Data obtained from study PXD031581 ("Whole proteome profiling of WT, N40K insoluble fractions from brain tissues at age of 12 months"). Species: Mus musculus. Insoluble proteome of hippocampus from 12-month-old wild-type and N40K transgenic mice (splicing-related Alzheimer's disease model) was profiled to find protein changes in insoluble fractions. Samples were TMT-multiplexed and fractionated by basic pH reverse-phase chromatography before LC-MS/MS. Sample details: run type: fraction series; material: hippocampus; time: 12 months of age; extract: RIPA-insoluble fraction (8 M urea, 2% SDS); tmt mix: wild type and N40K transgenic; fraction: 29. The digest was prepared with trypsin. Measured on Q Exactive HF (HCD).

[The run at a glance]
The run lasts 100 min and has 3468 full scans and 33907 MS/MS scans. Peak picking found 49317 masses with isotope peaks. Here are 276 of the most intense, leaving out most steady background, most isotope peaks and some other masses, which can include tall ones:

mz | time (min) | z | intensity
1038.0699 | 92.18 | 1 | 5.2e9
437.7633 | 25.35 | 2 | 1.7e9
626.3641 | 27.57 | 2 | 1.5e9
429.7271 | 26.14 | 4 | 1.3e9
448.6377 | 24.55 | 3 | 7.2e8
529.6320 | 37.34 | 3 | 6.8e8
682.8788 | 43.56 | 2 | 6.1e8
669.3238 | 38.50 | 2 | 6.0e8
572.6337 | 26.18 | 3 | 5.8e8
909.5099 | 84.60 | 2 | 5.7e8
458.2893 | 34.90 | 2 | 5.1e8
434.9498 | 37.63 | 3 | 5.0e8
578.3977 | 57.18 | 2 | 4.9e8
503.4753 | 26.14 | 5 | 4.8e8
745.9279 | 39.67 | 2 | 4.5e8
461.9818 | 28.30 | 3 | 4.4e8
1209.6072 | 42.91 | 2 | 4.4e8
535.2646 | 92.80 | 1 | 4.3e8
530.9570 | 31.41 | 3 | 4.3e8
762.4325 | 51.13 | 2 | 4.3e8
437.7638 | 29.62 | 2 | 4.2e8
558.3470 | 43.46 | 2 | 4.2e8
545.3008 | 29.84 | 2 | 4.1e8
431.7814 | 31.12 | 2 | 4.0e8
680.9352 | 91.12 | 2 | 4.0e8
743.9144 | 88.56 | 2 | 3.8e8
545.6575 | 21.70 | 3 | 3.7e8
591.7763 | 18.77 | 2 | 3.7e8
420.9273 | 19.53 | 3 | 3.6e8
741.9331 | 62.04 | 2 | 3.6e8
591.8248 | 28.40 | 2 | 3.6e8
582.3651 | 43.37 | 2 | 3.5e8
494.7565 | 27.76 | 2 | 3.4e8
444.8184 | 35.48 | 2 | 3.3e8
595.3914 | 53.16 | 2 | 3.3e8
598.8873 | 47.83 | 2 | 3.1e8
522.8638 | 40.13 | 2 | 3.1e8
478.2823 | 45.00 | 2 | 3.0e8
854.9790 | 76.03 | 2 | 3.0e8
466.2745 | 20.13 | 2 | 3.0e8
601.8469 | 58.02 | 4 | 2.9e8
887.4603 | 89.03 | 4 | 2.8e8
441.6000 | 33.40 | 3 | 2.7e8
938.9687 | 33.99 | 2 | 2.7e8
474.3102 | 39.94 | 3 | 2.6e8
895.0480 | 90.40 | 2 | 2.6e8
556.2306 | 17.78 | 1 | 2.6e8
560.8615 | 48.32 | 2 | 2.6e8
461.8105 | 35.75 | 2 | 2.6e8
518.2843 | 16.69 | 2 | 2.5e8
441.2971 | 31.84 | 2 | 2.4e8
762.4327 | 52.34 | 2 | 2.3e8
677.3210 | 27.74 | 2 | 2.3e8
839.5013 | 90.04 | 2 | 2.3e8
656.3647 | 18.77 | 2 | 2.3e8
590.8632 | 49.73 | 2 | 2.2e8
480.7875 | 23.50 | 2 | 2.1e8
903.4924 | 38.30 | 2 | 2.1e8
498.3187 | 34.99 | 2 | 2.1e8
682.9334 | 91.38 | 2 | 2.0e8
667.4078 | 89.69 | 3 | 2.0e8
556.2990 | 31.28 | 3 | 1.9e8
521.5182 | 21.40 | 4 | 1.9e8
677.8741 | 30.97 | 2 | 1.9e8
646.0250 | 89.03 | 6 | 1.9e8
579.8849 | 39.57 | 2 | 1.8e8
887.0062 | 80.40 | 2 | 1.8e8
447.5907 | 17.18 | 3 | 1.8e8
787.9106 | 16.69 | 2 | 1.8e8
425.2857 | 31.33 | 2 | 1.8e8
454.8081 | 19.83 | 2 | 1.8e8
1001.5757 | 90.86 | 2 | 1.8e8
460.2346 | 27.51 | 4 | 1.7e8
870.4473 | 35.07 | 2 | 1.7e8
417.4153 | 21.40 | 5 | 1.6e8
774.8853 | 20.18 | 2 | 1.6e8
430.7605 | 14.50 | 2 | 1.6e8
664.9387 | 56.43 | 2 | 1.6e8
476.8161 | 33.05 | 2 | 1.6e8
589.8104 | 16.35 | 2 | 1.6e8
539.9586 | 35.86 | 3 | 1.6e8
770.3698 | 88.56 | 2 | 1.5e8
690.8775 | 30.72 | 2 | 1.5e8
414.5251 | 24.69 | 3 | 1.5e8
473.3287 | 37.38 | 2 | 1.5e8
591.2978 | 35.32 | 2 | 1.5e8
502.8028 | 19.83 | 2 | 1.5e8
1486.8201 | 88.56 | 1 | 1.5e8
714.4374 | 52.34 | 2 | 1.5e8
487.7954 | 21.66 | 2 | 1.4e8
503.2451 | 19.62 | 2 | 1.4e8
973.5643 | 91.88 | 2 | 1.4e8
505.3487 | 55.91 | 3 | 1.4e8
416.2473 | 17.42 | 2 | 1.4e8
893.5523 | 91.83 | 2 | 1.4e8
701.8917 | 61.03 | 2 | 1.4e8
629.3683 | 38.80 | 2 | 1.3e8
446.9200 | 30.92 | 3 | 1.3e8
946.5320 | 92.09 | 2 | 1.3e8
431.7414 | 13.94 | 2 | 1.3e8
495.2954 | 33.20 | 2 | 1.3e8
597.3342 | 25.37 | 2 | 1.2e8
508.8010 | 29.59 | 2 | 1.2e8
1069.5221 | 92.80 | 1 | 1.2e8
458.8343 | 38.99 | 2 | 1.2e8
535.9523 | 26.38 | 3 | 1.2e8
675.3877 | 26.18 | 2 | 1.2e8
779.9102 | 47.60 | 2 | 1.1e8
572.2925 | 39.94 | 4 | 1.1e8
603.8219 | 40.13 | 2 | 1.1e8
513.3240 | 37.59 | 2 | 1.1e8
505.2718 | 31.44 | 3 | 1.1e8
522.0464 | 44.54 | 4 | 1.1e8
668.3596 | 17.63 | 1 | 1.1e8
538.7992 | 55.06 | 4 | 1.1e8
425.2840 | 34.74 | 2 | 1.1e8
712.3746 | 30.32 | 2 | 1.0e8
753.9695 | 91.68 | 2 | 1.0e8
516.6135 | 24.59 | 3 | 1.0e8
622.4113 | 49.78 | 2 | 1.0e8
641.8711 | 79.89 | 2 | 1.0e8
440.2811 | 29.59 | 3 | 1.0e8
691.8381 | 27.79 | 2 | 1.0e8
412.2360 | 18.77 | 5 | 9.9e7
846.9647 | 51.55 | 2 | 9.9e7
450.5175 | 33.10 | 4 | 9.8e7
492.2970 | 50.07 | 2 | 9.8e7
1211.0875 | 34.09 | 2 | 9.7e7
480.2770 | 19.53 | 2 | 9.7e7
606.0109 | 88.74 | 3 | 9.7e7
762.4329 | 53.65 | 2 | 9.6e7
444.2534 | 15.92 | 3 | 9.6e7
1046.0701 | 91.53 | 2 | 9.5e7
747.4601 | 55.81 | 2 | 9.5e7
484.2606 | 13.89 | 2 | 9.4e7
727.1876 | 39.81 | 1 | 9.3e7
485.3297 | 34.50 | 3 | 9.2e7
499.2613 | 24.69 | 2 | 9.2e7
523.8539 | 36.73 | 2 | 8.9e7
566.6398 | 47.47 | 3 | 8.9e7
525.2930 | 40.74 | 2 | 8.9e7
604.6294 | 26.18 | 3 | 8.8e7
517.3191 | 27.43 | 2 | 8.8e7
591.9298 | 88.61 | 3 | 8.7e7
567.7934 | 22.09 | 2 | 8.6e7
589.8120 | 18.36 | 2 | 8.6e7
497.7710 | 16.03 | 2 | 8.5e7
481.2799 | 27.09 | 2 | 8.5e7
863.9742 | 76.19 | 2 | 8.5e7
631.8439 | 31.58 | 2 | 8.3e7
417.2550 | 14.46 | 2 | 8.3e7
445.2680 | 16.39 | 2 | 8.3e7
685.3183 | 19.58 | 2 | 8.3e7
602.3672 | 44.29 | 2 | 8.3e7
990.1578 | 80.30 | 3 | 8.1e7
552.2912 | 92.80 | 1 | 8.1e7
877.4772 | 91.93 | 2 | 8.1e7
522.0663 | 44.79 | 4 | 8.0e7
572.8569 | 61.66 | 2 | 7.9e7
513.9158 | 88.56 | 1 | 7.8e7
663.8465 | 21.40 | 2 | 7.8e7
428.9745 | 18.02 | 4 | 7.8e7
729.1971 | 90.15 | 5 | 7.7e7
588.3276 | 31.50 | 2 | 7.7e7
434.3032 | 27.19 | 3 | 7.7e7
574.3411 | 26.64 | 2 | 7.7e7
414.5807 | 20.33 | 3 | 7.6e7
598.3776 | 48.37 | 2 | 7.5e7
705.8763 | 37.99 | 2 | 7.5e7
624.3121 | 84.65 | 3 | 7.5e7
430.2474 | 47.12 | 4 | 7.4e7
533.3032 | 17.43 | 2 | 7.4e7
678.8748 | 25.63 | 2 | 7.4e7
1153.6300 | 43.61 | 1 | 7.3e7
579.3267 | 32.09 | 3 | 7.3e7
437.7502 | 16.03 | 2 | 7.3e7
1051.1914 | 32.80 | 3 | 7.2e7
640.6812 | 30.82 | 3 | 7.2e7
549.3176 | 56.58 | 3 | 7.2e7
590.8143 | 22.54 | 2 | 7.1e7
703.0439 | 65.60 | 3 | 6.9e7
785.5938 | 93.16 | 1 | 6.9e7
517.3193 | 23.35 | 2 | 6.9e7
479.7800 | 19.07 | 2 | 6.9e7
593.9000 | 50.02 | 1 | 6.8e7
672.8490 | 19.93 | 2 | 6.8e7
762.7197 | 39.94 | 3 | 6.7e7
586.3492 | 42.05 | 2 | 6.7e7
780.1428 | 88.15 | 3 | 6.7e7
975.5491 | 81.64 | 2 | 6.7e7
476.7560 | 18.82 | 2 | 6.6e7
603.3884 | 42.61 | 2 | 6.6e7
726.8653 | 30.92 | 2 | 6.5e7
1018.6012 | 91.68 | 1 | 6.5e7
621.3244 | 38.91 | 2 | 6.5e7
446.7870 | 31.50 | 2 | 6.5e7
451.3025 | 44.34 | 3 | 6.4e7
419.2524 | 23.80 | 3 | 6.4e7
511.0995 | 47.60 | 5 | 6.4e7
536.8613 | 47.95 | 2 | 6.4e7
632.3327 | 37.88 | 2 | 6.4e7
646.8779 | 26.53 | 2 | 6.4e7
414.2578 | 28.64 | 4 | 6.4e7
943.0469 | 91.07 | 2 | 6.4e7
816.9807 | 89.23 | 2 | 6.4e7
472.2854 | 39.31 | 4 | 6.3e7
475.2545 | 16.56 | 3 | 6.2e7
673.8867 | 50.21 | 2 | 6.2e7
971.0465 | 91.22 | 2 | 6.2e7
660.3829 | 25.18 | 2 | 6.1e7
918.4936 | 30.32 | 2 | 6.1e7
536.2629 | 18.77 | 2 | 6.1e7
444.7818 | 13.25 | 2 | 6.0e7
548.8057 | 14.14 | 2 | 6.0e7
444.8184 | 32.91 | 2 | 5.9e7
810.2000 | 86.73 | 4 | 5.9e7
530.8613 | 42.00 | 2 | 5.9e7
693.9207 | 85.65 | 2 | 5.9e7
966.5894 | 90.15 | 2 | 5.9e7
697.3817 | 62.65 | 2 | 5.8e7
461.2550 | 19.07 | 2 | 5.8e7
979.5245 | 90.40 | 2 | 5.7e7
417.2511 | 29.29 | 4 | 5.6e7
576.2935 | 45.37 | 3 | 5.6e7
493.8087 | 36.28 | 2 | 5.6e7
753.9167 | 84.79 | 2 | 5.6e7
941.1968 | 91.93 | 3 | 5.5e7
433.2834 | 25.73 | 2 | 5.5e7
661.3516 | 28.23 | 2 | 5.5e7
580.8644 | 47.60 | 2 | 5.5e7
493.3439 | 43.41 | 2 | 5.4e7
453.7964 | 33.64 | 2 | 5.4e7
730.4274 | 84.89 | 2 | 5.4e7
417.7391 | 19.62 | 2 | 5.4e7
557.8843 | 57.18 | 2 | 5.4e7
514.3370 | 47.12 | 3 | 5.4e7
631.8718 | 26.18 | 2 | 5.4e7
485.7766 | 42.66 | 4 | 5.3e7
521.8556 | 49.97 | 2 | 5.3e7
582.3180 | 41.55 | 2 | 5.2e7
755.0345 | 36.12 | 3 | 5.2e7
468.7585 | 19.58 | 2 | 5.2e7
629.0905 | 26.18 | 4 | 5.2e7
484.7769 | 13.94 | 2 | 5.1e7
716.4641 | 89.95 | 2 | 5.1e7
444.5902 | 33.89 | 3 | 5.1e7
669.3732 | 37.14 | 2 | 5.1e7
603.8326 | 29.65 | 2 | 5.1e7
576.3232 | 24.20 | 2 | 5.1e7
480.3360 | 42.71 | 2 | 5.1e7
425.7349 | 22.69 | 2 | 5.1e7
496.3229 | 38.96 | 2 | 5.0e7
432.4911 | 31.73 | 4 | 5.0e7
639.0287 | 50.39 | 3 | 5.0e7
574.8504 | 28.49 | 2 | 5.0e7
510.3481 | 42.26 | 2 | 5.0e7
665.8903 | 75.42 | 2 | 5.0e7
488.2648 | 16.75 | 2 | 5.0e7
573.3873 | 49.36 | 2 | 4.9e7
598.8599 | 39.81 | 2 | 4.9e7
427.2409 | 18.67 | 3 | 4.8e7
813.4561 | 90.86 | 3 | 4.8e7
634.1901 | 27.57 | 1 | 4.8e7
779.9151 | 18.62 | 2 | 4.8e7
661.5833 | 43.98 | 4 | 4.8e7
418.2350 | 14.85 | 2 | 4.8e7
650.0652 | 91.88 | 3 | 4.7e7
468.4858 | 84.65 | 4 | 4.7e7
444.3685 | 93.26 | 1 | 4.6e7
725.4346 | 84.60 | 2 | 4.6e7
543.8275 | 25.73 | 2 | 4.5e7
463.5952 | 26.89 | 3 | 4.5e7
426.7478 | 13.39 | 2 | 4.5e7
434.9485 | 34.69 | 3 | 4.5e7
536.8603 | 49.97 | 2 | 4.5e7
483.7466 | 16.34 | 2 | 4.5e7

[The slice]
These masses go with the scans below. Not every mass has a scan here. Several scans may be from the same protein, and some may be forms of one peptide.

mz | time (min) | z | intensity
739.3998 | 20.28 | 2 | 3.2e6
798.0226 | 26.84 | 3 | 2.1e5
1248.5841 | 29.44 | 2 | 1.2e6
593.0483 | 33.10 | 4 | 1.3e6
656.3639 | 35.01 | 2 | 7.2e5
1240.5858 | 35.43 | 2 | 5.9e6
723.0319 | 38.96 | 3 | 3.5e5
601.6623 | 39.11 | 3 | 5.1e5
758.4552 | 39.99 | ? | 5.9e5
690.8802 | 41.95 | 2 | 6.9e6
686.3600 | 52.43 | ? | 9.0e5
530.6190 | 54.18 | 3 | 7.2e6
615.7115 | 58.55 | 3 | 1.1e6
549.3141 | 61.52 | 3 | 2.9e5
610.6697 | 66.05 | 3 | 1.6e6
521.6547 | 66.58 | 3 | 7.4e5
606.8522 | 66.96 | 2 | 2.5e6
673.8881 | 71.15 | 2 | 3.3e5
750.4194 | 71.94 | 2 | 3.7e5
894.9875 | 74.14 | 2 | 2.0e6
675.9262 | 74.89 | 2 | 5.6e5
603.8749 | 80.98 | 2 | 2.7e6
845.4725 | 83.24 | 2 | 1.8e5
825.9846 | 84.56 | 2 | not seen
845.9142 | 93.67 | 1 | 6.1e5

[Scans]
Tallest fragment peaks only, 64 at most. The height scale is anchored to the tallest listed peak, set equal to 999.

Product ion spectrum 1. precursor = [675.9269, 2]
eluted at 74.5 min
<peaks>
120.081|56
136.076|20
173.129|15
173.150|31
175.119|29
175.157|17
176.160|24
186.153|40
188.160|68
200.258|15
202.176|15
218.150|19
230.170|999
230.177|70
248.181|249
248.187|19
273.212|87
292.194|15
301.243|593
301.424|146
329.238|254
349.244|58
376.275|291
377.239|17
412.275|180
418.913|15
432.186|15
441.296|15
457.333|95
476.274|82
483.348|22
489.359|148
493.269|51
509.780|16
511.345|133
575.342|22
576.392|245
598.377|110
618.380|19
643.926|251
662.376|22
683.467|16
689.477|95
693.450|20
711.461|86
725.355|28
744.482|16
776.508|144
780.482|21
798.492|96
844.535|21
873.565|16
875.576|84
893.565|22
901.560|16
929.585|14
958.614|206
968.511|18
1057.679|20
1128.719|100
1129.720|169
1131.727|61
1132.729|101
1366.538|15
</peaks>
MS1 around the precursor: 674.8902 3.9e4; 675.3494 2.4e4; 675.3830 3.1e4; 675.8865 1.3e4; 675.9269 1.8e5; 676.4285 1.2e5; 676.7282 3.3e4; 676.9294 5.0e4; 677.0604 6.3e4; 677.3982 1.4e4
Assignment: [TMT6plex]-VM[Oxidation]VSISLK[TMT6plex] (99%)
From: Actin-related protein 2/3 complex subunit 2 (Arpc2, Q9CVB6)
Matched peaks:
cleaved tag	230.170
a1	301.243
b1	329.238
y1	376.275
b2-CH4SO	412.275
b2	476.274
y2	489.359
b3-CH4SO	511.345
b3	575.342
y3	576.392
b4-CH4SO	598.377
precursor-CH4SO²⁺	643.926
b4	662.376
y4	689.477
b5-CH4SO	711.461
y5	776.508
b6-CH4SO	798.492
y6	875.576
y7-CH4SO	958.614

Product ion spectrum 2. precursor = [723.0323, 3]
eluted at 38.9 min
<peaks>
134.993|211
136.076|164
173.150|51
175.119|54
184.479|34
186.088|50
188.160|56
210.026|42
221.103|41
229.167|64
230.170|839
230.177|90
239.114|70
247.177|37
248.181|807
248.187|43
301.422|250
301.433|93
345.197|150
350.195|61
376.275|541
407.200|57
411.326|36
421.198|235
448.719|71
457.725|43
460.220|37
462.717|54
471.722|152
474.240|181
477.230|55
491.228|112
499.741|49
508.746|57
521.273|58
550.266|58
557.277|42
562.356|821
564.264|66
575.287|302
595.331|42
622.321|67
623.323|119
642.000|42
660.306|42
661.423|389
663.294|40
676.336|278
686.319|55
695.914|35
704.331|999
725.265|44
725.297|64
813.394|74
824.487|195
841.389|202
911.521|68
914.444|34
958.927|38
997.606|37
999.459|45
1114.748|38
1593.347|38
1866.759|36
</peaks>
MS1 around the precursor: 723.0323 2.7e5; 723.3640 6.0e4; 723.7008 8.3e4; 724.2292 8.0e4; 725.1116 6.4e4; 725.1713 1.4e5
Assignment: [TMT6plex]-DETEHTGQESYVWK[TMT6plex] (99%)
From: Ryanodine receptor 2 (Ryr2, E9Q401) (or a close relative)
Matched peaks:
Y immonium	136.076
internal-GQ	186.088
internal-HT-H2O	221.103
cleaved tag	230.170
internal-HT	239.114
b1	345.197
y1	376.275
b5²⁺	421.198
b6-H2O²⁺	462.717
b6²⁺	471.722
b2	474.240
b7-H2O²⁺	491.228
b3-H2O	557.277
y2	562.356
b8²⁺	564.264
b3	575.287
y3	661.423
b10-H2O²⁺	663.294
a4	676.336
b4-H2O	686.319
b4	704.331
a5	813.394
y4	824.487
b5	841.389
y5	911.521
b7	999.459

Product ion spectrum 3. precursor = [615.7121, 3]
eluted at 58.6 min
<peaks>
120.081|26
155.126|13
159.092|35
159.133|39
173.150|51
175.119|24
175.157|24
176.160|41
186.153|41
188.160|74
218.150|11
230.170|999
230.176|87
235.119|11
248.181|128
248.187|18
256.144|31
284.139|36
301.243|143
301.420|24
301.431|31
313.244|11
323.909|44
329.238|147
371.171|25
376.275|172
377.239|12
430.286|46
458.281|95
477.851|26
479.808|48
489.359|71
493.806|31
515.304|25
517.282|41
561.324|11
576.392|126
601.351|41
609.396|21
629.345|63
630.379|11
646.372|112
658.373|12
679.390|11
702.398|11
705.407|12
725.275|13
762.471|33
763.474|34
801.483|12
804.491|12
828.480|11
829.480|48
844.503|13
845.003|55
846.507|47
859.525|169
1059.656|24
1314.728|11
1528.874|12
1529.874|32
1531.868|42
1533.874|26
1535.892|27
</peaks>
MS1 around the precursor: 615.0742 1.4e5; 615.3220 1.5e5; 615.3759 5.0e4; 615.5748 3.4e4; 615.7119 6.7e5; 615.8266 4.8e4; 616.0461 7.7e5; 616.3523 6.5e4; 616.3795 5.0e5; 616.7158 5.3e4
Assignment: [TMT6plex]-VEGNK[TMT6plex]PWSLK[TMT6plex] (99%)
From: Intermembrane lipid transfer protein VPS13C (Vps13c, Q8BX70)
Matched peaks:
W immonium	159.092
cleaved tag	230.170
a1	301.243
b1	329.238
internal-PWS	371.171
y1	376.275
a2	430.286
b2	458.281
y2	489.359
b5²⁺	493.806
b3	515.304
y3	576.392
a4	601.351
b4	629.345
internal-EGNK[TMT6plex]	658.373
y4	762.471
y5	859.525

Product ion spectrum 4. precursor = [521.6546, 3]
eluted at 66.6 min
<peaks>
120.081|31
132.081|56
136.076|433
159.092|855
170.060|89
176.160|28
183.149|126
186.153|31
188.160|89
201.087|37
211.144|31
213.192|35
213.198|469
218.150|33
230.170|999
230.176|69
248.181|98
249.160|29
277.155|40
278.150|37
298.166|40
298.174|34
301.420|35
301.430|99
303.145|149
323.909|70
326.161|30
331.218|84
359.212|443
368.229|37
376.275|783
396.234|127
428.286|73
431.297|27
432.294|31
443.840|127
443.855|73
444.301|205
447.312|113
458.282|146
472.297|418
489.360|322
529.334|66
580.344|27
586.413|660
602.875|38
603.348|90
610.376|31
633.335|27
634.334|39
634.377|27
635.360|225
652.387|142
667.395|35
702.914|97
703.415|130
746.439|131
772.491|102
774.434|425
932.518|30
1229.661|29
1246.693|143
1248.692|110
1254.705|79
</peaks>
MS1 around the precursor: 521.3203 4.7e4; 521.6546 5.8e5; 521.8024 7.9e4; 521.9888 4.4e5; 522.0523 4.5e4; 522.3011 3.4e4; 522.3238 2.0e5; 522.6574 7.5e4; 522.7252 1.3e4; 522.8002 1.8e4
Assignment: [TMT6plex]-EIYRWPIK[TMT6plex] (98%)
From: Ryanodine receptor 2 (Ryr2, E9Q401) (or a close relative)
Matched peaks:
Y immonium	136.076
W immonium	159.092
internal-PI-CO	183.149
internal-PI	211.144
cleaved tag	230.170
internal-IY-CO	249.160
internal-IY	277.155
a1	331.218
b1	359.212
y1	376.275
b4²⁺	396.234
a2	444.301
b2	472.297
y2	489.360
y3	586.413
y7²⁺	602.875
b3	635.360
y4	772.491
b4-NH3	774.434

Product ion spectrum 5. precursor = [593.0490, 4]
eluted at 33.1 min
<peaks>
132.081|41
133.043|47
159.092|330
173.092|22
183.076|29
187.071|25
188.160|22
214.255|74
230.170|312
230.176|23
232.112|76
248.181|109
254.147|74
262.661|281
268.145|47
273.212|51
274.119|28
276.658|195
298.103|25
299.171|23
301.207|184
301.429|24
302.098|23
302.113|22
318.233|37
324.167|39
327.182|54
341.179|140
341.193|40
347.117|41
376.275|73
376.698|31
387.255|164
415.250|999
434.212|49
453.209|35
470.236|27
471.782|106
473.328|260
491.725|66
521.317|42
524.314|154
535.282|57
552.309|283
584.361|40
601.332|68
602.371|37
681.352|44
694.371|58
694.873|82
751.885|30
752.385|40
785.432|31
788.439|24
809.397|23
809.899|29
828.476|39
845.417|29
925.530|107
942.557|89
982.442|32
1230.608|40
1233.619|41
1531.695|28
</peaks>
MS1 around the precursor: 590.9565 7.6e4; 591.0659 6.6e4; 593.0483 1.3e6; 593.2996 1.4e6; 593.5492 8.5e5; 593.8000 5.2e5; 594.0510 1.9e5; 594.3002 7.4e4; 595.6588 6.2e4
Assignment: [TMT6plex]-ANHEADDWC[Carbamidomethyl]VPSREPK[TMT6plex] (99%)
From: [Pyruvate dehydrogenase (acetyl-transferring)] kinase isozyme 1, mitochondrial (Pdk1, Q8BFP9)
Matched peaks:
C(cam) immonium	133.043
W immonium	159.092
internal-AD	187.071
cleaved tag	230.170
b3-NH3²⁺	268.145
a1	273.212
internal-DW-CO	274.119
b3²⁺	276.658
b1	301.207
internal-ADD	302.098
internal-DW	302.113
b4²⁺	341.179
internal-PSR	341.193
internal-WC[Carbamidomethyl]	347.117
y1	376.275
b5²⁺	376.698
a2	387.255
b2	415.250
b6²⁺	434.212
internal-PSRE	470.236
y6²⁺	471.782
y2	473.328
b7²⁺	491.725
y7²⁺	521.317
a3	524.314
b3-NH3	535.282
b3	552.309
y3-H2O	584.361
y8²⁺	601.332
y3	602.371
b4	681.352
y9²⁺	694.371
y9²⁺ isotope	694.873
y10²⁺	751.885
b5	752.385
y11²⁺	809.397
y11²⁺ isotope	809.899
y5-NH3	828.476
y6-NH3	925.530
y6	942.557
b7	982.442

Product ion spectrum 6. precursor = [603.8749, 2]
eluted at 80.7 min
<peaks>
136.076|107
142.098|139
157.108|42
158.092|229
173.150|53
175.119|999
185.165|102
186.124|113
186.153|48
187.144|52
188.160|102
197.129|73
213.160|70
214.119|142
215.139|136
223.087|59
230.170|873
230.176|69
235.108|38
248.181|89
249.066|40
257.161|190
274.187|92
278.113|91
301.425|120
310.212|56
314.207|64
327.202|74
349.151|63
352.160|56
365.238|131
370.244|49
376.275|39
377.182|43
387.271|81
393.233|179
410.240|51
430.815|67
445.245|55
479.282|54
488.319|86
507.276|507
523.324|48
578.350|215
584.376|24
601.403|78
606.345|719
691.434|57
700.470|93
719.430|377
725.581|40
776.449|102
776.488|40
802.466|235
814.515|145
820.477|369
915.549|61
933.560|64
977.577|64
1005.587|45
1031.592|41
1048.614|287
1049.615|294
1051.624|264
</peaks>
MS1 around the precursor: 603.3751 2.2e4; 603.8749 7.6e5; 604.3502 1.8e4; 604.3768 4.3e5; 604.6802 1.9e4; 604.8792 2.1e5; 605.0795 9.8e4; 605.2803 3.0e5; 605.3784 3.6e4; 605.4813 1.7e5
Assignment: [TMT6plex]-YNVLTLVR (99%)
From: Ryanodine receptor 2 (Ryr2, E9Q401)
Matched peaks:
Y immonium	136.076
y1-H2O	157.108
y1-NH3	158.092
y1	175.119
internal-VL-CO	185.165
internal-NV-CO	186.124
internal-LT-CO	187.144
internal-LT-H2O	197.129
internal-VL	213.160
internal-NV	214.119
internal-LT	215.139
cleaved tag	230.170
y2-NH3	257.161
y2	274.187
internal-VLT	314.207
internal-NVL	327.202
a1	365.238
y3-NH3	370.244
y3	387.271
b1	393.233
a2	479.282
y4	488.319
b2	507.276
a3	578.350
y5-NH3	584.376
y5	601.403
b3	606.345
a4	691.434
y6	700.470
b4	719.430
b5-H2O	802.466
y7	814.515
b5	820.477
b6-H2O	915.549
b6	933.560

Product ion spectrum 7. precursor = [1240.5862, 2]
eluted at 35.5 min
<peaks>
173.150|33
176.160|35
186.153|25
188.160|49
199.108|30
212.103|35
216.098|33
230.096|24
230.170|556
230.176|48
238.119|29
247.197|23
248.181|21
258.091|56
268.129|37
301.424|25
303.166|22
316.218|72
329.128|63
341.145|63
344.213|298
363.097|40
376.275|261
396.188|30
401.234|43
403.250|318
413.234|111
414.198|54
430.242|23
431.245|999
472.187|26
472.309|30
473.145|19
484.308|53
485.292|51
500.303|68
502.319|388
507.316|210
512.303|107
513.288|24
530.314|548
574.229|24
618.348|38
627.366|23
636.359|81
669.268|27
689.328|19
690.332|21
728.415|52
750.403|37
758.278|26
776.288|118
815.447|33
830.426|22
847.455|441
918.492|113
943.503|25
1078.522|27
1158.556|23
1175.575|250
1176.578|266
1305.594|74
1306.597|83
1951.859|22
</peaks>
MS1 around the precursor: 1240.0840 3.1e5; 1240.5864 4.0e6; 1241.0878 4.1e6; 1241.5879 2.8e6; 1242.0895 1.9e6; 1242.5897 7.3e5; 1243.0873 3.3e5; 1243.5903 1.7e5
Assignment: [TMT6plex]-NSVPTSQC[Carbamidomethyl]SDPC[Carbamidomethyl]APNEMK[TMT6plex] (99%)
From: Metabotropic glutamate receptor 3 (Grm3, Q9QYS2)
Matched peaks:
internal-PT	199.108
internal-PN	212.103
internal-SQ	216.098
internal-PC[Carbamidomethyl]-CO	230.096
cleaved tag	230.170
internal-PC[Carbamidomethyl]	258.091
a1	316.218
internal-PC[Carbamidomethyl]A	329.128
internal-PNE	341.145
b1	344.213
internal-C[Carbamidomethyl]SD	363.097
y1	376.275
a2	403.250
b2-H2O	413.234
internal-PTSQ	414.198
b2	431.245
internal-PNEM	472.187
a3	502.319
y2	507.316
b3-H2O	512.303
b3-NH3	513.288
b3	530.314
internal-PTSQC[Carbamidomethyl]	574.229
y3-H2O	618.348
b4	627.366
y3	636.359
internal-PC[Carbamidomethyl]APNE	669.268
b5	728.415
y4	750.403
b6	815.447
y5-NH3	830.426
y5	847.455
y6	918.492
b7	943.503
y7	1078.522
y8-NH3	1158.556
y8	1175.575
y8 isotope	1176.578
b10	1305.594
b10 isotope	1306.597

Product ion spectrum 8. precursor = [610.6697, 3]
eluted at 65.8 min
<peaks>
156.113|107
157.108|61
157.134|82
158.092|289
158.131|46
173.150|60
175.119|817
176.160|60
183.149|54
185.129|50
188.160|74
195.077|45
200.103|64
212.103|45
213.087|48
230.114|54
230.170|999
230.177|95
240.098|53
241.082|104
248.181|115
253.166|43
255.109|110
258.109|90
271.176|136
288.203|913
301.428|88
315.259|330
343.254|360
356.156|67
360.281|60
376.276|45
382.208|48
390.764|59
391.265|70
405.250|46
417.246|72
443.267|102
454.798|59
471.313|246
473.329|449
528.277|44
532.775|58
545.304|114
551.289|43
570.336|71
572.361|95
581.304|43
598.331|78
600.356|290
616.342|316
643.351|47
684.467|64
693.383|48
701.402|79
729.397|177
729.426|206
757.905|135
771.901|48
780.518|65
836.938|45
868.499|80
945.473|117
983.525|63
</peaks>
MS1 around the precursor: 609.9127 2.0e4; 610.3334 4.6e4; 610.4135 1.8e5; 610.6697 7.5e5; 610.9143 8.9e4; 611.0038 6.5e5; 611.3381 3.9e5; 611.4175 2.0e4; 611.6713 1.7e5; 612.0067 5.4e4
Assignment: [TMT6plex]-IQEETDRLAQELR (99%)
From: V-type proton ATPase subunit a (Tcirg1, Q91W06)
Matched peaks:
y1-H2O	157.108
internal-LA-CO	157.134
y1-NH3	158.092
y1	175.119
internal-LA	185.129
internal-AQ	200.103
internal-QE-CO	230.114
cleaved tag	230.170
internal-QE-H2O	240.098
internal-QE	258.109
y2-NH3	271.176
y2	288.203
a1	315.259
b1	343.254
y3	417.246
y7²⁺	443.267
b2	471.313
y4-NH3	528.277
y4	545.304
b7²⁺	551.289
a3	572.361
y5-H2O	598.331
b3	600.356
y5	616.342
b9²⁺	643.351
a4	701.402
b4	729.397
y6	729.426
b11²⁺	771.901
y7-NH3	868.499
b6	945.473
y8-NH3	983.525

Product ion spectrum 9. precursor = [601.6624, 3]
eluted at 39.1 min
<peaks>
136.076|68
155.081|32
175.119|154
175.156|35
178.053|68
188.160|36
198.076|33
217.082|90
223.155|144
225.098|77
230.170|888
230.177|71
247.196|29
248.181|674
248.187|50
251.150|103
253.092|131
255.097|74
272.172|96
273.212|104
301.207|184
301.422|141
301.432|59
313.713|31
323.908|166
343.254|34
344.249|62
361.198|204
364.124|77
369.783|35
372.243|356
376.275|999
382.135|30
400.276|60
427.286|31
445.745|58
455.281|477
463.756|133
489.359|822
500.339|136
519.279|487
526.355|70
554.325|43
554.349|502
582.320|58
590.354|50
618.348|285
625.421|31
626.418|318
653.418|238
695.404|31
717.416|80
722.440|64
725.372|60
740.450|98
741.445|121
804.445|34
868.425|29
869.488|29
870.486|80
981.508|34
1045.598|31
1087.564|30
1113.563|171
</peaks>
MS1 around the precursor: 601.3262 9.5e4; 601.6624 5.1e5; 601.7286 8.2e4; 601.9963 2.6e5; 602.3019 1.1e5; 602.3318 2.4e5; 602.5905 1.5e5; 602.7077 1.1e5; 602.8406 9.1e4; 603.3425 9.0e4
Assignment: [TMT6plex]-AAM[Oxidation]VVSEEDHLK[TMT6plex] (99%)
From: Ryanodine receptor 2 (Ryr2, E9Q401)
Matched peaks:
cleaved tag	230.170
a1	273.212
b1	301.207
y3²⁺	313.713
a2	344.249
internal-EDH-H2O	364.124
b2	372.243
y1	376.275
internal-EDH	382.135
b3-CH4SO	455.281
y2	489.359
b3	519.279
b4-CH4SO	554.349
a4	590.354
b4	618.348
y3	626.418
b5-CH4SO	653.418
b5	717.416
b6-CH4SO	740.450
y4	741.445
b6	804.445
b7-CH4SO	869.488
y5	870.486
b9-CH4SO	1113.563

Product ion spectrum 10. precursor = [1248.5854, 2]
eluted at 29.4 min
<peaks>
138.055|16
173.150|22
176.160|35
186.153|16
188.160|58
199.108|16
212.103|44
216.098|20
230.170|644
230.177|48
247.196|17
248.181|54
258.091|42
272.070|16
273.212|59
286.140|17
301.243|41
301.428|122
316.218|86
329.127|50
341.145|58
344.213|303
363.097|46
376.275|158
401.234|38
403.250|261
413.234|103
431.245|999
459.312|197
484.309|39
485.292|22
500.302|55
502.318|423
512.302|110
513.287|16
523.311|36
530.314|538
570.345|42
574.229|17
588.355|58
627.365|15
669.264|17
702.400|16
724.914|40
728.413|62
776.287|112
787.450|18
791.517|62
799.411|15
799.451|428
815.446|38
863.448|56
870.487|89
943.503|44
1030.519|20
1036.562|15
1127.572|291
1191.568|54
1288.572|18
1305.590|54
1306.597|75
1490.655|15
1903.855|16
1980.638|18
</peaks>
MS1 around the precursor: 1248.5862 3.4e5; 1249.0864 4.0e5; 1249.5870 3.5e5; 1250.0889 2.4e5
Relative to scan 7, this peptide measures about 16.00 Da heavier. Recurring here: scan 7's b2, b3, b4, b5, b6, b7, b10 and y1. Moved by the same mass: that scan's y2 to 523.311, y5 to 863.448, y8 to 1191.568.
Assignment: [TMT6plex]-NSVPTSQC[Carbamidomethyl]SDPC[Carbamidomethyl]APNEM[Oxidation]K[TMT6plex] (99%)
From: Metabotropic glutamate receptor 3 (Grm3, Q9QYS2)
Matched peaks:
internal-PT	199.108
internal-PN	212.103
internal-SQ	216.098
cleaved tag	230.170
internal-PC[Carbamidomethyl]	258.091
internal-PTS	286.140
a1	316.218
internal-PC[Carbamidomethyl]A	329.127
internal-PNE	341.145
b1	344.213
internal-C[Carbamidomethyl]SD	363.097
y1	376.275
a2	403.250
b2-H2O	413.234
b2	431.245
y2-CH4SO	459.312
a3	502.318
b3-H2O	512.302
b3-NH3	513.287
y2	523.311
b3	530.314
internal-PTSQC[Carbamidomethyl]	574.229
y3-CH4SO	588.355
b4	627.365
internal-PC[Carbamidomethyl]APNE	669.264
y4-CH4SO	702.400
b5	728.413
a6	787.450
y5-CH4SO	799.451
b6	815.446
y5	863.448
y6-CH4SO	870.487
b7	943.503
y7-CH4SO	1030.519
y8-CH4SO	1127.572
y8	1191.568
b10-NH3	1288.572
b10	1305.590
y9	1306.597

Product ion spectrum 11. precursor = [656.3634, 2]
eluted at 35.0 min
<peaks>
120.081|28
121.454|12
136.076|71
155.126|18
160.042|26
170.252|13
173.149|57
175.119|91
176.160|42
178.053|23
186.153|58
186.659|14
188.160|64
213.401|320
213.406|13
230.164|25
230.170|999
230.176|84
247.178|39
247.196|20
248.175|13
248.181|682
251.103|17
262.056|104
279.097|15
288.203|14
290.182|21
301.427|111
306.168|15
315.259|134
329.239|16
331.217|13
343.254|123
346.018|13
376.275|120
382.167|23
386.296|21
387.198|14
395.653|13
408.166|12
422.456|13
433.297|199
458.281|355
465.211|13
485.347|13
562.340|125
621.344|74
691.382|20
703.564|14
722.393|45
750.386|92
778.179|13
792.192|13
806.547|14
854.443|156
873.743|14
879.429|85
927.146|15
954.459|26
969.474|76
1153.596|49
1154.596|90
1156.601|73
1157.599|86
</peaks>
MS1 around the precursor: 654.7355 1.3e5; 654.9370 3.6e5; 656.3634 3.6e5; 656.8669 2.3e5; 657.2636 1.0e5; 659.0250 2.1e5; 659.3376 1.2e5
Assignment: [TMT6plex]-IDYEEGK[TMT6plex] (99%)
From: PHD finger protein 20-like protein 1 (Phf20l1, Q8CCJ9)
Matched peaks:
Y immonium	136.076
cleaved tag	230.170
a1	315.259
b1	343.254
y1	376.275
y2	433.297
b2	458.281
y3	562.340
b3	621.344
y4	691.382
a4	722.393
b4	750.386
y5	854.443
b5	879.429
y6	969.474

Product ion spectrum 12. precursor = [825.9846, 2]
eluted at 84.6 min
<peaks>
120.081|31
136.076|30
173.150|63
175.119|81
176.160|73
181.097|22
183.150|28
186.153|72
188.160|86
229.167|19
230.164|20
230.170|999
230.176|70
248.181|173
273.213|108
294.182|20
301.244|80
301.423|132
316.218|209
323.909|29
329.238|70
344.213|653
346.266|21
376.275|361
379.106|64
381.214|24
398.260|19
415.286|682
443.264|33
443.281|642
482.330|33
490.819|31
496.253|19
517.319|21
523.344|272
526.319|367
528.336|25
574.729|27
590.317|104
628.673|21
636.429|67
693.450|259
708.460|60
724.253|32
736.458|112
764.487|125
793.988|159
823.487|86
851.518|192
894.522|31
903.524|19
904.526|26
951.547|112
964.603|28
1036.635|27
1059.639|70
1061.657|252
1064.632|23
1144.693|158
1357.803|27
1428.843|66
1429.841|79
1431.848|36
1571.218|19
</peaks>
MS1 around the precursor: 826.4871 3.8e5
Assignment: [TMT6plex]-NVM[Oxidation]PLSAGLFK[TMT6plex] (99%)
From: Ryanodine receptor 2 (Ryr2, E9Q401)
Matched peaks:
F immonium	120.081
cleaved tag	230.170
a1	316.218
b1	344.213
y1	376.275
a2	415.286
b2	443.281
y2	523.344
b3-CH4SO	526.319
b3	590.317
y3	636.429
y4	693.450
b5-CH4SO	736.458
y5	764.487
precursor-CH4SO²⁺	793.988
b6-CH4SO	823.487
y6	851.518
b7-CH4SO	894.522
b8-CH4SO	951.547
y7	964.603
y8	1061.657
b9-CH4SO	1064.632
y9-CH4SO	1144.693

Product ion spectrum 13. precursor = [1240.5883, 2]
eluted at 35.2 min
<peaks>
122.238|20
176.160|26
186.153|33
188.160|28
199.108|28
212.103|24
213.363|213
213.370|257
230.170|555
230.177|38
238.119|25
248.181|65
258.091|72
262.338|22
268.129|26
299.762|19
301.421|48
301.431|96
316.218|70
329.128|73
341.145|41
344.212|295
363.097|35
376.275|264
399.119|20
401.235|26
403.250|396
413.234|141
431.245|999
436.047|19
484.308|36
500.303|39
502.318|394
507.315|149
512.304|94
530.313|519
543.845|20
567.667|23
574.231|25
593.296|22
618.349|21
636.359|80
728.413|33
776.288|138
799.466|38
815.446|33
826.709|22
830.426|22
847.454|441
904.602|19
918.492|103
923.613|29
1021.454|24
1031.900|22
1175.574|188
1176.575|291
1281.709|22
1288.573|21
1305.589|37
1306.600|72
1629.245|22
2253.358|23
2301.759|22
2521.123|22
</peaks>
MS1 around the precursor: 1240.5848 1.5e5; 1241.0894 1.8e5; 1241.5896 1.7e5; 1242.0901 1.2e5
Same precursor as scan 7 and at about the same time. The peaks in common include that scan's b6, b10, y1, y2, y3, y5, y6 and y8.
Assignment: [TMT6plex]-NSVPTSQC[Carbamidomethyl]SDPC[Carbamidomethyl]APNEMK[TMT6plex] (99%)
From: Metabotropic glutamate receptor 3 (Grm3, Q9QYS2)
Matched peaks:
internal-PT	199.108
internal-PN	212.103
cleaved tag	230.170
internal-PC[Carbamidomethyl]	258.091
a1	316.218
internal-PC[Carbamidomethyl]A	329.128
internal-PNE	341.145
b1	344.212
internal-C[Carbamidomethyl]SD	363.097
y1	376.275
a2	403.250
b2-H2O	413.234
b2	431.245
a3	502.318
y2	507.315
b3-H2O	512.304
b3	530.313
internal-PTSQC[Carbamidomethyl]	574.231
y3-H2O	618.349
y3	636.359
b5	728.413
b6	815.446
y5-NH3	830.426
y5	847.454
y6	918.492
y8	1175.574
b10-NH3	1288.573
b10	1305.589

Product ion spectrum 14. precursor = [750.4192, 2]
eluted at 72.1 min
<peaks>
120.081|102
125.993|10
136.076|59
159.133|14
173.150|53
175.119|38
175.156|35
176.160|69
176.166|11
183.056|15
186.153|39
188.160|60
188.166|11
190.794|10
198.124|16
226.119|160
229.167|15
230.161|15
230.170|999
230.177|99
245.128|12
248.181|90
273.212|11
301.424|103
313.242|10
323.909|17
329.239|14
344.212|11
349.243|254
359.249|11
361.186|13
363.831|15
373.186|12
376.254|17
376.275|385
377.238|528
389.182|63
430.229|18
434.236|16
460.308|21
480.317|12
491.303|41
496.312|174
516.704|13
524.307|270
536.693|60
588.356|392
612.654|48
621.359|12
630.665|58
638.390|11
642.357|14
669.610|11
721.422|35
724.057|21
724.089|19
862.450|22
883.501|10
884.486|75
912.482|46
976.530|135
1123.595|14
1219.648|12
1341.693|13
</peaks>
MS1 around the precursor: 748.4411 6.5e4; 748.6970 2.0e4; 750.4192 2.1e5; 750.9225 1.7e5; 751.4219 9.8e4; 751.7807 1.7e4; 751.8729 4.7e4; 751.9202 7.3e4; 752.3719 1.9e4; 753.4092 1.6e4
Assignment: [TMT6plex]-FFPQYPDK[TMT6plex] (99%)
From: CCR4-NOT transcription complex subunit 1 (Cnot1, Q6ZQ08)
Matched peaks:
F immonium	120.081
Y immonium	136.076
internal-PQ-CO	198.124
internal-PQ	226.119
cleaved tag	230.170
internal-FP	245.128
a1	349.243
y1-NH3	359.249
internal-FPQ	373.186
y1	376.275
b1	377.238
internal-PQY	389.182
y2	491.303
a2	496.312
b2	524.307
y3	588.356
b3	621.359
y5-NH3	862.450
a5	884.486
b5	912.482
y6	976.530
y7	1123.595

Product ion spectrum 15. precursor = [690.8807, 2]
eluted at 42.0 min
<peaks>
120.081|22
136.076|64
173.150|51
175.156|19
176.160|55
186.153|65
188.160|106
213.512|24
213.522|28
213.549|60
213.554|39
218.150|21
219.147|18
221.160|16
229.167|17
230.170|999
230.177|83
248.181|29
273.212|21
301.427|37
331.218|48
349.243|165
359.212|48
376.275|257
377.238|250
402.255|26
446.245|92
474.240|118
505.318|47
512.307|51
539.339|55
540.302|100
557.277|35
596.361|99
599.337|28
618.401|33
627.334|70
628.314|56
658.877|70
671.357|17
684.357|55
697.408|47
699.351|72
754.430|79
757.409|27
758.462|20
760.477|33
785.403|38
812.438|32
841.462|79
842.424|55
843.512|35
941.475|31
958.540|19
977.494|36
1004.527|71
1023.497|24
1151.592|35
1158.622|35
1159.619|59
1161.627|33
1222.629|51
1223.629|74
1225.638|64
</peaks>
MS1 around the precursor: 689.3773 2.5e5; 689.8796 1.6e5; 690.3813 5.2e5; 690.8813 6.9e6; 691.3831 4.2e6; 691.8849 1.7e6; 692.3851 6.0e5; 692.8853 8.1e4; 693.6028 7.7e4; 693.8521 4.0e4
Assignment: [TMT6plex]-FYSGTGYK[TMT6plex] (99%)
From: V-type proton ATPase subunit a (Tcirg1, Q91W06)
Matched peaks:
F immonium	120.081
Y immonium	136.076
cleaved tag	230.170
a1	349.243
y1	376.275
b1	377.238
a2	512.307
y2	539.339
b2	540.302
y3	596.361
a3	599.337
b3	627.334
b4	684.357
y4	697.408
y5	754.430
a5	757.409
b5	785.403
y6	841.462
b6	842.424
y7	1004.527

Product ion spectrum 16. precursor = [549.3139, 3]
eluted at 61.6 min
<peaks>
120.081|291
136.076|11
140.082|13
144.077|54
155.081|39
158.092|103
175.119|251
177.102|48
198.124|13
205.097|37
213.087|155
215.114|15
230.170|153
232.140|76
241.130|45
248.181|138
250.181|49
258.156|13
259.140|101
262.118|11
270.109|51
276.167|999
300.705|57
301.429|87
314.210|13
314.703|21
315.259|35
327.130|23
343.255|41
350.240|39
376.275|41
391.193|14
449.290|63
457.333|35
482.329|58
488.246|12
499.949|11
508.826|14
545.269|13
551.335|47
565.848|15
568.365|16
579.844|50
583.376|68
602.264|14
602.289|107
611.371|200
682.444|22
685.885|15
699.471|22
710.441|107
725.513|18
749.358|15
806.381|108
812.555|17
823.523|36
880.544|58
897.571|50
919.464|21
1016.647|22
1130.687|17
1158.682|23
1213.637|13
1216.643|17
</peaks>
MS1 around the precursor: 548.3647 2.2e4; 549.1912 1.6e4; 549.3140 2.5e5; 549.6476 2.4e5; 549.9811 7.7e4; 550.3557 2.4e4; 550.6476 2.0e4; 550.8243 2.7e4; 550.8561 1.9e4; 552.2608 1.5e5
Assignment: [TMT6plex]-IREVLGFGGPDTR (99%)
From: 1-phosphatidylinositol 4,5-bisphosphate phosphodiesterase beta-3 (Plcb3, P51432)
Matched peaks:
F immonium	120.081
internal-GP	155.081
y1-NH3	158.092
y1	175.119
internal-GF-CO	177.102
internal-GF	205.097
internal-PD	213.087
cleaved tag	230.170
b2²⁺	250.181
y2-H2O	258.156
y2-NH3	259.140
internal-GFG	262.118
internal-GPD	270.109
y2	276.167
b3²⁺	314.703
a1	315.259
internal-GGPD	327.130
b1	343.255
y3	391.193
b6²⁺	449.290
b2-NH3	482.329
y4	488.246
y5	545.269
b8²⁺	551.335
b9²⁺	579.844
y6	602.289
b3-NH3	611.371
b11²⁺	685.885
b4-NH3	710.441
y7	749.358
y8	806.381
b5-NH3	823.523
b6-NH3	880.544
b6	897.571
y9	919.464
a9	1130.687
b9	1158.682

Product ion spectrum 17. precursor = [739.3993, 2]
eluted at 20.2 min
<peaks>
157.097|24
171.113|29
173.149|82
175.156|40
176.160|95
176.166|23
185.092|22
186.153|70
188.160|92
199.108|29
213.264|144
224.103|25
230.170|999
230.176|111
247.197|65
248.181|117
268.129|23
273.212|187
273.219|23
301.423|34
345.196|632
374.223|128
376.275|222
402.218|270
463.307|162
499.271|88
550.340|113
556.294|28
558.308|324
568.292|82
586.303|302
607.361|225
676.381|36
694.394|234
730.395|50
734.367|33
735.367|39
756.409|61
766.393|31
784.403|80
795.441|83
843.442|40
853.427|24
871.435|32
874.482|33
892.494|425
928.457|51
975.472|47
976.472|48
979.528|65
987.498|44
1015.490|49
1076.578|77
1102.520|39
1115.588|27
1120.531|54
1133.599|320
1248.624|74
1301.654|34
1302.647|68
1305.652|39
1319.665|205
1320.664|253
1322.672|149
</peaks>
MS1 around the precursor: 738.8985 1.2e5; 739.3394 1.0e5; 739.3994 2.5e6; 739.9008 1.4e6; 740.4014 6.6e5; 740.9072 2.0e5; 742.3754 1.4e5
Assignment: [TMT6plex]-DGPSPTSGSSK[TMT6plex] (99%)
From: Ryanodine receptor 2 (Ryr2, E9Q401)
Matched peaks:
internal-PS-CO	157.097
internal-PT-CO	171.113
internal-PS	185.092
internal-PT	199.108
cleaved tag	230.170
b1	345.196
a2	374.223
y1	376.275
b2	402.218
y2	463.307
b3	499.271
y3	550.340
a4	558.308
b4-H2O	568.292
b4	586.303
y4	607.361
y5-H2O	676.381
y5	694.394
precursor-H2O²⁺	730.395
a6	756.409
b6-H2O	766.393
b6	784.403
y6	795.441
a7	843.442
b7-H2O	853.427
b7	871.435
y7-H2O	874.482
y7	892.494
b8	928.457
y8	979.528
a9	987.498
b9	1015.490
y9	1076.578
b10	1102.520
y10-H2O	1115.588
y10	1133.599

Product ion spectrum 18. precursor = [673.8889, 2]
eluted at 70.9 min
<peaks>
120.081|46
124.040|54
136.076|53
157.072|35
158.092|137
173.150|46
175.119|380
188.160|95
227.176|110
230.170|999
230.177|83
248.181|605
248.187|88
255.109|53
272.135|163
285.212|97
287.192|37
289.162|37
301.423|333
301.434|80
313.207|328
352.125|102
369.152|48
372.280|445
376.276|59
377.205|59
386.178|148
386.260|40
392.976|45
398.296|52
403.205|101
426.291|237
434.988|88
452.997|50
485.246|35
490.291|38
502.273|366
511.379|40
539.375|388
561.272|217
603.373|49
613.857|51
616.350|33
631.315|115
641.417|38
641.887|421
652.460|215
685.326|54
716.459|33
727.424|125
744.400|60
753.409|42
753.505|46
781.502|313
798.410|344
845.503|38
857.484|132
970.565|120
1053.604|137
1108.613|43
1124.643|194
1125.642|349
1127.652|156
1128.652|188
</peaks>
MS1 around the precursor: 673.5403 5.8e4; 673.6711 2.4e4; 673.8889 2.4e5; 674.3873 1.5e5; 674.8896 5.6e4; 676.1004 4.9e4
Assignment: [TMT6plex]-M[Oxidation]ILLEVNNR (99%)
From: Actin-related protein 2/3 complex subunit 2 (Arpc2, Q9CVB6)
Matched peaks:
y1-NH3	158.092
y1	175.119
cleaved tag	230.170
y2-NH3	272.135
y2	289.162
b1	377.205
y3-NH3	386.178
y3	403.205
b2-CH4SO	426.291
y4-NH3	485.246
b2	490.291
y4	502.273
b3-CH4SO	539.375
b3	603.373
y5	631.315
precursor-CH4SO²⁺	641.887
b4-CH4SO	652.460
b4	716.459
y6	744.400
b5-CH4SO	781.502
b5	845.503
y7	857.484
y8	970.565

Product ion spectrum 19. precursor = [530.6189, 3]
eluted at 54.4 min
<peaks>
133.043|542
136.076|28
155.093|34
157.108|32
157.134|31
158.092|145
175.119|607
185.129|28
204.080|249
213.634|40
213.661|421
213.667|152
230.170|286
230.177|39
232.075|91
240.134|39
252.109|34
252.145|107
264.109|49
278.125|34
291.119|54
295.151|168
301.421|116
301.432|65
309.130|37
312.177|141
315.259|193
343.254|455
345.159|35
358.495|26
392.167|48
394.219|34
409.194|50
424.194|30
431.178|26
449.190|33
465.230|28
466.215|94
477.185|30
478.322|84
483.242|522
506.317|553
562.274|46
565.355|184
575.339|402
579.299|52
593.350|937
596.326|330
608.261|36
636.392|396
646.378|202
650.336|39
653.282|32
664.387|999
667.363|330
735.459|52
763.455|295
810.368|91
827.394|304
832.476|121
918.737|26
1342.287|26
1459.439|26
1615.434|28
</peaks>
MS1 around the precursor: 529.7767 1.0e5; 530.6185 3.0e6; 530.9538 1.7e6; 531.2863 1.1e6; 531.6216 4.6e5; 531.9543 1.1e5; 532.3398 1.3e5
Assignment: [TMT6plex]-LYSAVC[Carbamidomethyl]ALGNHR (99%)
From: Ryanodine receptor 2 (Ryr2, E9Q401)
Matched peaks:
C(cam) immonium	133.043
Y immonium	136.076
y1-H2O	157.108
internal-AL-CO	157.134
y1-NH3	158.092
y1	175.119
internal-AL	185.129
internal-C[Carbamidomethyl]A-CO	204.080
cleaved tag	230.170
internal-C[Carbamidomethyl]A	232.075
internal-NH	252.109
y2-NH3	295.151
internal-GNH	309.130
y2	312.177
a1	315.259
b1	343.254
internal-C[Carbamidomethyl]AL	345.159
y3-NH3	409.194
y4-H2O	465.230
y4-NH3	466.215
a2	478.322
y4	483.242
b2	506.317
a3	565.355
b3-H2O	575.339
y5-NH3	579.299
b3	593.350
y5	596.326
a4	636.392
b4-H2O	646.378
y6-NH3	650.336
b4	664.387
y6	667.363
a5	735.459
b5	763.455
y7-NH3	810.368
y7	827.394

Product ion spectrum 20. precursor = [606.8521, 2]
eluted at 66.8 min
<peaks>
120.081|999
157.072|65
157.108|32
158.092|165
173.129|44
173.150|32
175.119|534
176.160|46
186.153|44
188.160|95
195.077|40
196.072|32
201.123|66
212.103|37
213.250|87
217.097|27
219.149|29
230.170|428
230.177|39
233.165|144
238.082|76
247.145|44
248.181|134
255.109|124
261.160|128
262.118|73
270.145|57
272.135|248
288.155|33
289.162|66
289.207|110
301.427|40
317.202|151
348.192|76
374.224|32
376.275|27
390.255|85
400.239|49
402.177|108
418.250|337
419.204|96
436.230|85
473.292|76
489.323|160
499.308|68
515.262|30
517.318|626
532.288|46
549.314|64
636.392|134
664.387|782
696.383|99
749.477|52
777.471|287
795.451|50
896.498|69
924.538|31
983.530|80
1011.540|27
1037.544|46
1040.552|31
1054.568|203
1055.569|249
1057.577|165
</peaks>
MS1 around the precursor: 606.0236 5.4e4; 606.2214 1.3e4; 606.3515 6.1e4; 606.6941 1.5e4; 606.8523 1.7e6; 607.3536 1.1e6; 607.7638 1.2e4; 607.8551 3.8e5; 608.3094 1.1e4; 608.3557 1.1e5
Assignment: [TMT6plex]-STVFLFNR (99%)
From: Ryanodine receptor 2 (Ryr2, E9Q401)
Matched peaks:
F immonium	120.081
y1-H2O	157.108
y1-NH3	158.092
internal-TV-CO	173.129
y1	175.119
internal-TV	201.123
internal-VF-CO	219.149
cleaved tag	230.170
internal-FL-CO	233.165
internal-VF	247.145
internal-FL	261.160
internal-FN	262.118
y2-NH3	272.135
y2	289.162
a1	289.207
b1	317.202
internal-TVF	348.192
a2	390.255
b2-H2O	400.239
b2	418.250
y3-NH3	419.204
y3	436.230
a3	489.323
b3-H2O	499.308
b3	517.318
y4-NH3	532.288
y4	549.314
a4	636.392
b4	664.387
y5	696.383
a5	749.477
b5	777.471
y6	795.451
y7	896.498
b6	924.538

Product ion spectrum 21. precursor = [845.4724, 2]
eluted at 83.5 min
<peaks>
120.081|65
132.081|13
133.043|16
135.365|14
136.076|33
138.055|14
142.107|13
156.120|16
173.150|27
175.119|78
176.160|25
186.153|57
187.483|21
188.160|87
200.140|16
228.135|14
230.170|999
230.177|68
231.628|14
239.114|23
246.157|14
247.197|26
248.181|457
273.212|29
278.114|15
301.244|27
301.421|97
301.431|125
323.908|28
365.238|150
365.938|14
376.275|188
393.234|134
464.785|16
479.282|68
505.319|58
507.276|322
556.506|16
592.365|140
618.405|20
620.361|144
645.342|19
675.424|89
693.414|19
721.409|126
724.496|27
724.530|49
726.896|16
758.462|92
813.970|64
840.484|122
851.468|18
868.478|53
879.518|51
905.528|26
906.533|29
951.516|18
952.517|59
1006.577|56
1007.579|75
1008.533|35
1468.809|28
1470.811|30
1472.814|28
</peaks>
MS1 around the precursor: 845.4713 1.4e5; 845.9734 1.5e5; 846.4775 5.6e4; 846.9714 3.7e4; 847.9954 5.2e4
Assignment: [TMT6plex]-YNITFM[Oxidation]GLEK[TMT6plex] (99%)
From: Histone deacetylase 11 (Hdac11, Q91WA3)
Matched peaks:
F immonium	120.081
Y immonium	136.076
cleaved tag	230.170
a1	365.238
y1	376.275
b1	393.234
a2	479.282
y2	505.319
b2	507.276
a3	592.365
y3	618.405
b3	620.361
y4	675.424
a4	693.414
b4	721.409
y5-CH4SO	758.462
a5	840.484
b5	868.478
y6-CH4SO	905.528
y6-CH4SO isotope	906.533
y6-H2O	951.516
y7-CH4SO	1006.577
b7-CH4SO	1008.533

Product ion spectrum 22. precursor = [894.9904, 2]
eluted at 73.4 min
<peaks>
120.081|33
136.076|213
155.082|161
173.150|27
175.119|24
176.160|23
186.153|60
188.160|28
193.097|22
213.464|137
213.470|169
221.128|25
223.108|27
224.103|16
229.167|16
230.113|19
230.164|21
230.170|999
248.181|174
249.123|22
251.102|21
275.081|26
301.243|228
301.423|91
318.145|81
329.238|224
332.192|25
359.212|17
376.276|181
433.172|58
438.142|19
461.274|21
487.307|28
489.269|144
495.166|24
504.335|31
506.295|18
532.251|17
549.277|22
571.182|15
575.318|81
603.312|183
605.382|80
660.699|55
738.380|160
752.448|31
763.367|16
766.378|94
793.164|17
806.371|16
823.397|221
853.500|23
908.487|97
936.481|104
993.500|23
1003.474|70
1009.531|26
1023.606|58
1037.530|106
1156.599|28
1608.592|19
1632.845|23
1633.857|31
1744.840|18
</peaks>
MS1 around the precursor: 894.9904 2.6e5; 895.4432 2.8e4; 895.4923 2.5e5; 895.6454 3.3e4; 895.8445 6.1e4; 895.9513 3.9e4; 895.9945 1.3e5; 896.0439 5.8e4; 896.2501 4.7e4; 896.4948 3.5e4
Assignment: [TMT6plex]-VC[Carbamidomethyl]NYGLTFTQK[TMT6plex] (99%)
From: Non-selective voltage-gated ion channel VDAC3 (Vdac3, Q60931)
Matched peaks:
F immonium	120.081
Y immonium	136.076
internal-TF-CO	221.128
internal-TQ	230.113
cleaved tag	230.170
internal-TF	249.123
internal-C[Carbamidomethyl]N	275.081
a1	301.243
b1	329.238
y1	376.276
internal-C[Carbamidomethyl]NY	438.142
a2	461.274
y2-NH3	487.307
b2	489.269
internal-C[Carbamidomethyl]NYG	495.166
y2	504.335
a3	575.318
b3	603.312
y3	605.382
a4	738.380
y4	752.448
b4	766.378
b5-NH3	806.371
b5	823.397
y5	853.500
a6	908.487
b6	936.481
a7	1009.531
y7	1023.606
b7	1037.530

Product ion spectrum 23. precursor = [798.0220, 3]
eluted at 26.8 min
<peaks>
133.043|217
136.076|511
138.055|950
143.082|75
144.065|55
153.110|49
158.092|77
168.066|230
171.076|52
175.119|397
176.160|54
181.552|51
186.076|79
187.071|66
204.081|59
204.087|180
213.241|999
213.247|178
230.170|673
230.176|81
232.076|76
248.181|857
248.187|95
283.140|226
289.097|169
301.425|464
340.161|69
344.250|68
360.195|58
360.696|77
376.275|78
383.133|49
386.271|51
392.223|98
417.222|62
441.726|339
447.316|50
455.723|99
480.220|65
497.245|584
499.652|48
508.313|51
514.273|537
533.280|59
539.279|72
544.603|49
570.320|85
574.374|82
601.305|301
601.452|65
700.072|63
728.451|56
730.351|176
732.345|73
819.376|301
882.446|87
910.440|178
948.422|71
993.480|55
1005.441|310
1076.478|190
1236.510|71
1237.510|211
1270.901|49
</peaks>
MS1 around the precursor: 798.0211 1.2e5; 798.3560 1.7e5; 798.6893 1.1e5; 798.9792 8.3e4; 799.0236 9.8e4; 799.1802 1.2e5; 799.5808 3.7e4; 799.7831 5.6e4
Assignment: [TMT6plex]-RSNC[Carbamidomethyl]YM[Oxidation]VC[Carbamidomethyl]AGESMSPGQGR (99%)
From: Ryanodine receptor 2 (Ryr2, E9Q401)
Matched peaks:
C(cam) immonium	133.043
Y immonium	136.076
y1-NH3	158.092
y1	175.119
cleaved tag	230.170
internal-PGQ	283.140
internal-C[Carbamidomethyl]AG	289.097
internal-PGQG	340.161
y3	360.195
b1	386.271
y4	417.222
b5²⁺	455.723
y5-NH3	497.245
y5	514.273
b3-NH3	570.320
y6	601.305
b4-NH3	730.351
y7	732.345
y8	819.376
a5	882.446
b5	910.440
y9	948.422
b6-CH4SO	993.480
y10	1005.441
y11	1076.478
y12	1236.510

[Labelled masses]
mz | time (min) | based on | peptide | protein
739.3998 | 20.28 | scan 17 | [TMT6plex]-DGPSPTSGSSK[TMT6plex] | Ryr2
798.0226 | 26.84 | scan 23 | [TMT6plex]-RSNC[Carbamidomethyl]YM[Oxidation]VC[Carbamidomethyl]AGESMSPGQGR | Ryr2
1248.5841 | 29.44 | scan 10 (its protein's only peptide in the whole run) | [TMT6plex]-NSVPTSQC[Carbamidomethyl]SDPC[Carbamidomethyl]APNEM[Oxidation]K[TMT6plex] | Grm3 (rests on one peptide)
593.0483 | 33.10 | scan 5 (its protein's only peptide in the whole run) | [TMT6plex]-ANHEADDWC[Carbamidomethyl]VPSREPK[TMT6plex] | Pdk1 (rests on one peptide)
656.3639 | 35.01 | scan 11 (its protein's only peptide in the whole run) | [TMT6plex]-IDYEEGK[TMT6plex] | Phf20l1 (rests on one peptide)
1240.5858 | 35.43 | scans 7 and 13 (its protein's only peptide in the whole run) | [TMT6plex]-NSVPTSQC[Carbamidomethyl]SDPC[Carbamidomethyl]APNEMK[TMT6plex] | Grm3 (rests on one peptide)
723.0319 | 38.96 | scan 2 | [TMT6plex]-DETEHTGQESYVWK[TMT6plex] | Ryr2 (or a close relative)
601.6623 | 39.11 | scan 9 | [TMT6plex]-AAM[Oxidation]VVSEEDHLK[TMT6plex] | Ryr2
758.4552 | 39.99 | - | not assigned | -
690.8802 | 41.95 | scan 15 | [TMT6plex]-FYSGTGYK[TMT6plex] | Tcirg1
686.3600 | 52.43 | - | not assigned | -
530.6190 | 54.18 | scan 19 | [TMT6plex]-LYSAVC[Carbamidomethyl]ALGNHR | Ryr2
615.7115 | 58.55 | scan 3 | [TMT6plex]-VEGNK[TMT6plex]PWSLK[TMT6plex] | Vps13c
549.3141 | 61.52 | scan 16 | [TMT6plex]-IREVLGFGGPDTR | Plcb3
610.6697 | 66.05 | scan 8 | [TMT6plex]-IQEETDRLAQELR | Tcirg1
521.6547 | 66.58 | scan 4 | [TMT6plex]-EIYRWPIK[TMT6plex] | Ryr2 (or a close relative)
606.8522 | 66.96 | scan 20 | [TMT6plex]-STVFLFNR | Ryr2
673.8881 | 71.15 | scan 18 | [TMT6plex]-M[Oxidation]ILLEVNNR | Arpc2
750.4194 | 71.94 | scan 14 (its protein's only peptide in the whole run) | [TMT6plex]-FFPQYPDK[TMT6plex] | Cnot1 (rests on one peptide)
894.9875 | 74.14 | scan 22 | [TMT6plex]-VC[Carbamidomethyl]NYGLTFTQK[TMT6plex] | Vdac3
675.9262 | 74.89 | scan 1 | [TMT6plex]-VM[Oxidation]VSISLK[TMT6plex] | Arpc2
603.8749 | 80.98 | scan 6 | [TMT6plex]-YNVLTLVR | Ryr2
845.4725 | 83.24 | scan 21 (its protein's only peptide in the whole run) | [TMT6plex]-YNITFM[Oxidation]GLEK[TMT6plex] | Hdac11 (rests on one peptide)
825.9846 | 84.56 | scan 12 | [TMT6plex]-NVM[Oxidation]PLSAGLFK[TMT6plex] | Ryr2
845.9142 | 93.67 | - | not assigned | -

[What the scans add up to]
- Scans 1 and 18: 2 peptides of Actin-related protein 2/3 complex subunit 2 (Arpc2, Q9CVB6). These scans cover residues 1-9 and 55-62 of its 300 residues.
- Scans 2, 4, 6, 9, 12, 17, 19, 20 and 23: 9 peptides of Ryanodine receptor 2 (Ryr2, E9Q401). These scans cover residues 421-428, 1482-1500, 1563-1573, 1661-1672, 2359-2369, 2768-2775, 3329-3340, 4249-4256 and 4928-4941 of its 4966 residues. 2 of the peptides could also come from a close relative.
- Scans 8 and 15: 2 peptides of V-type proton ATPase subunit a (Tcirg1, Q91W06). These scans cover residues 97-109 and 816-823 of its 834 residues.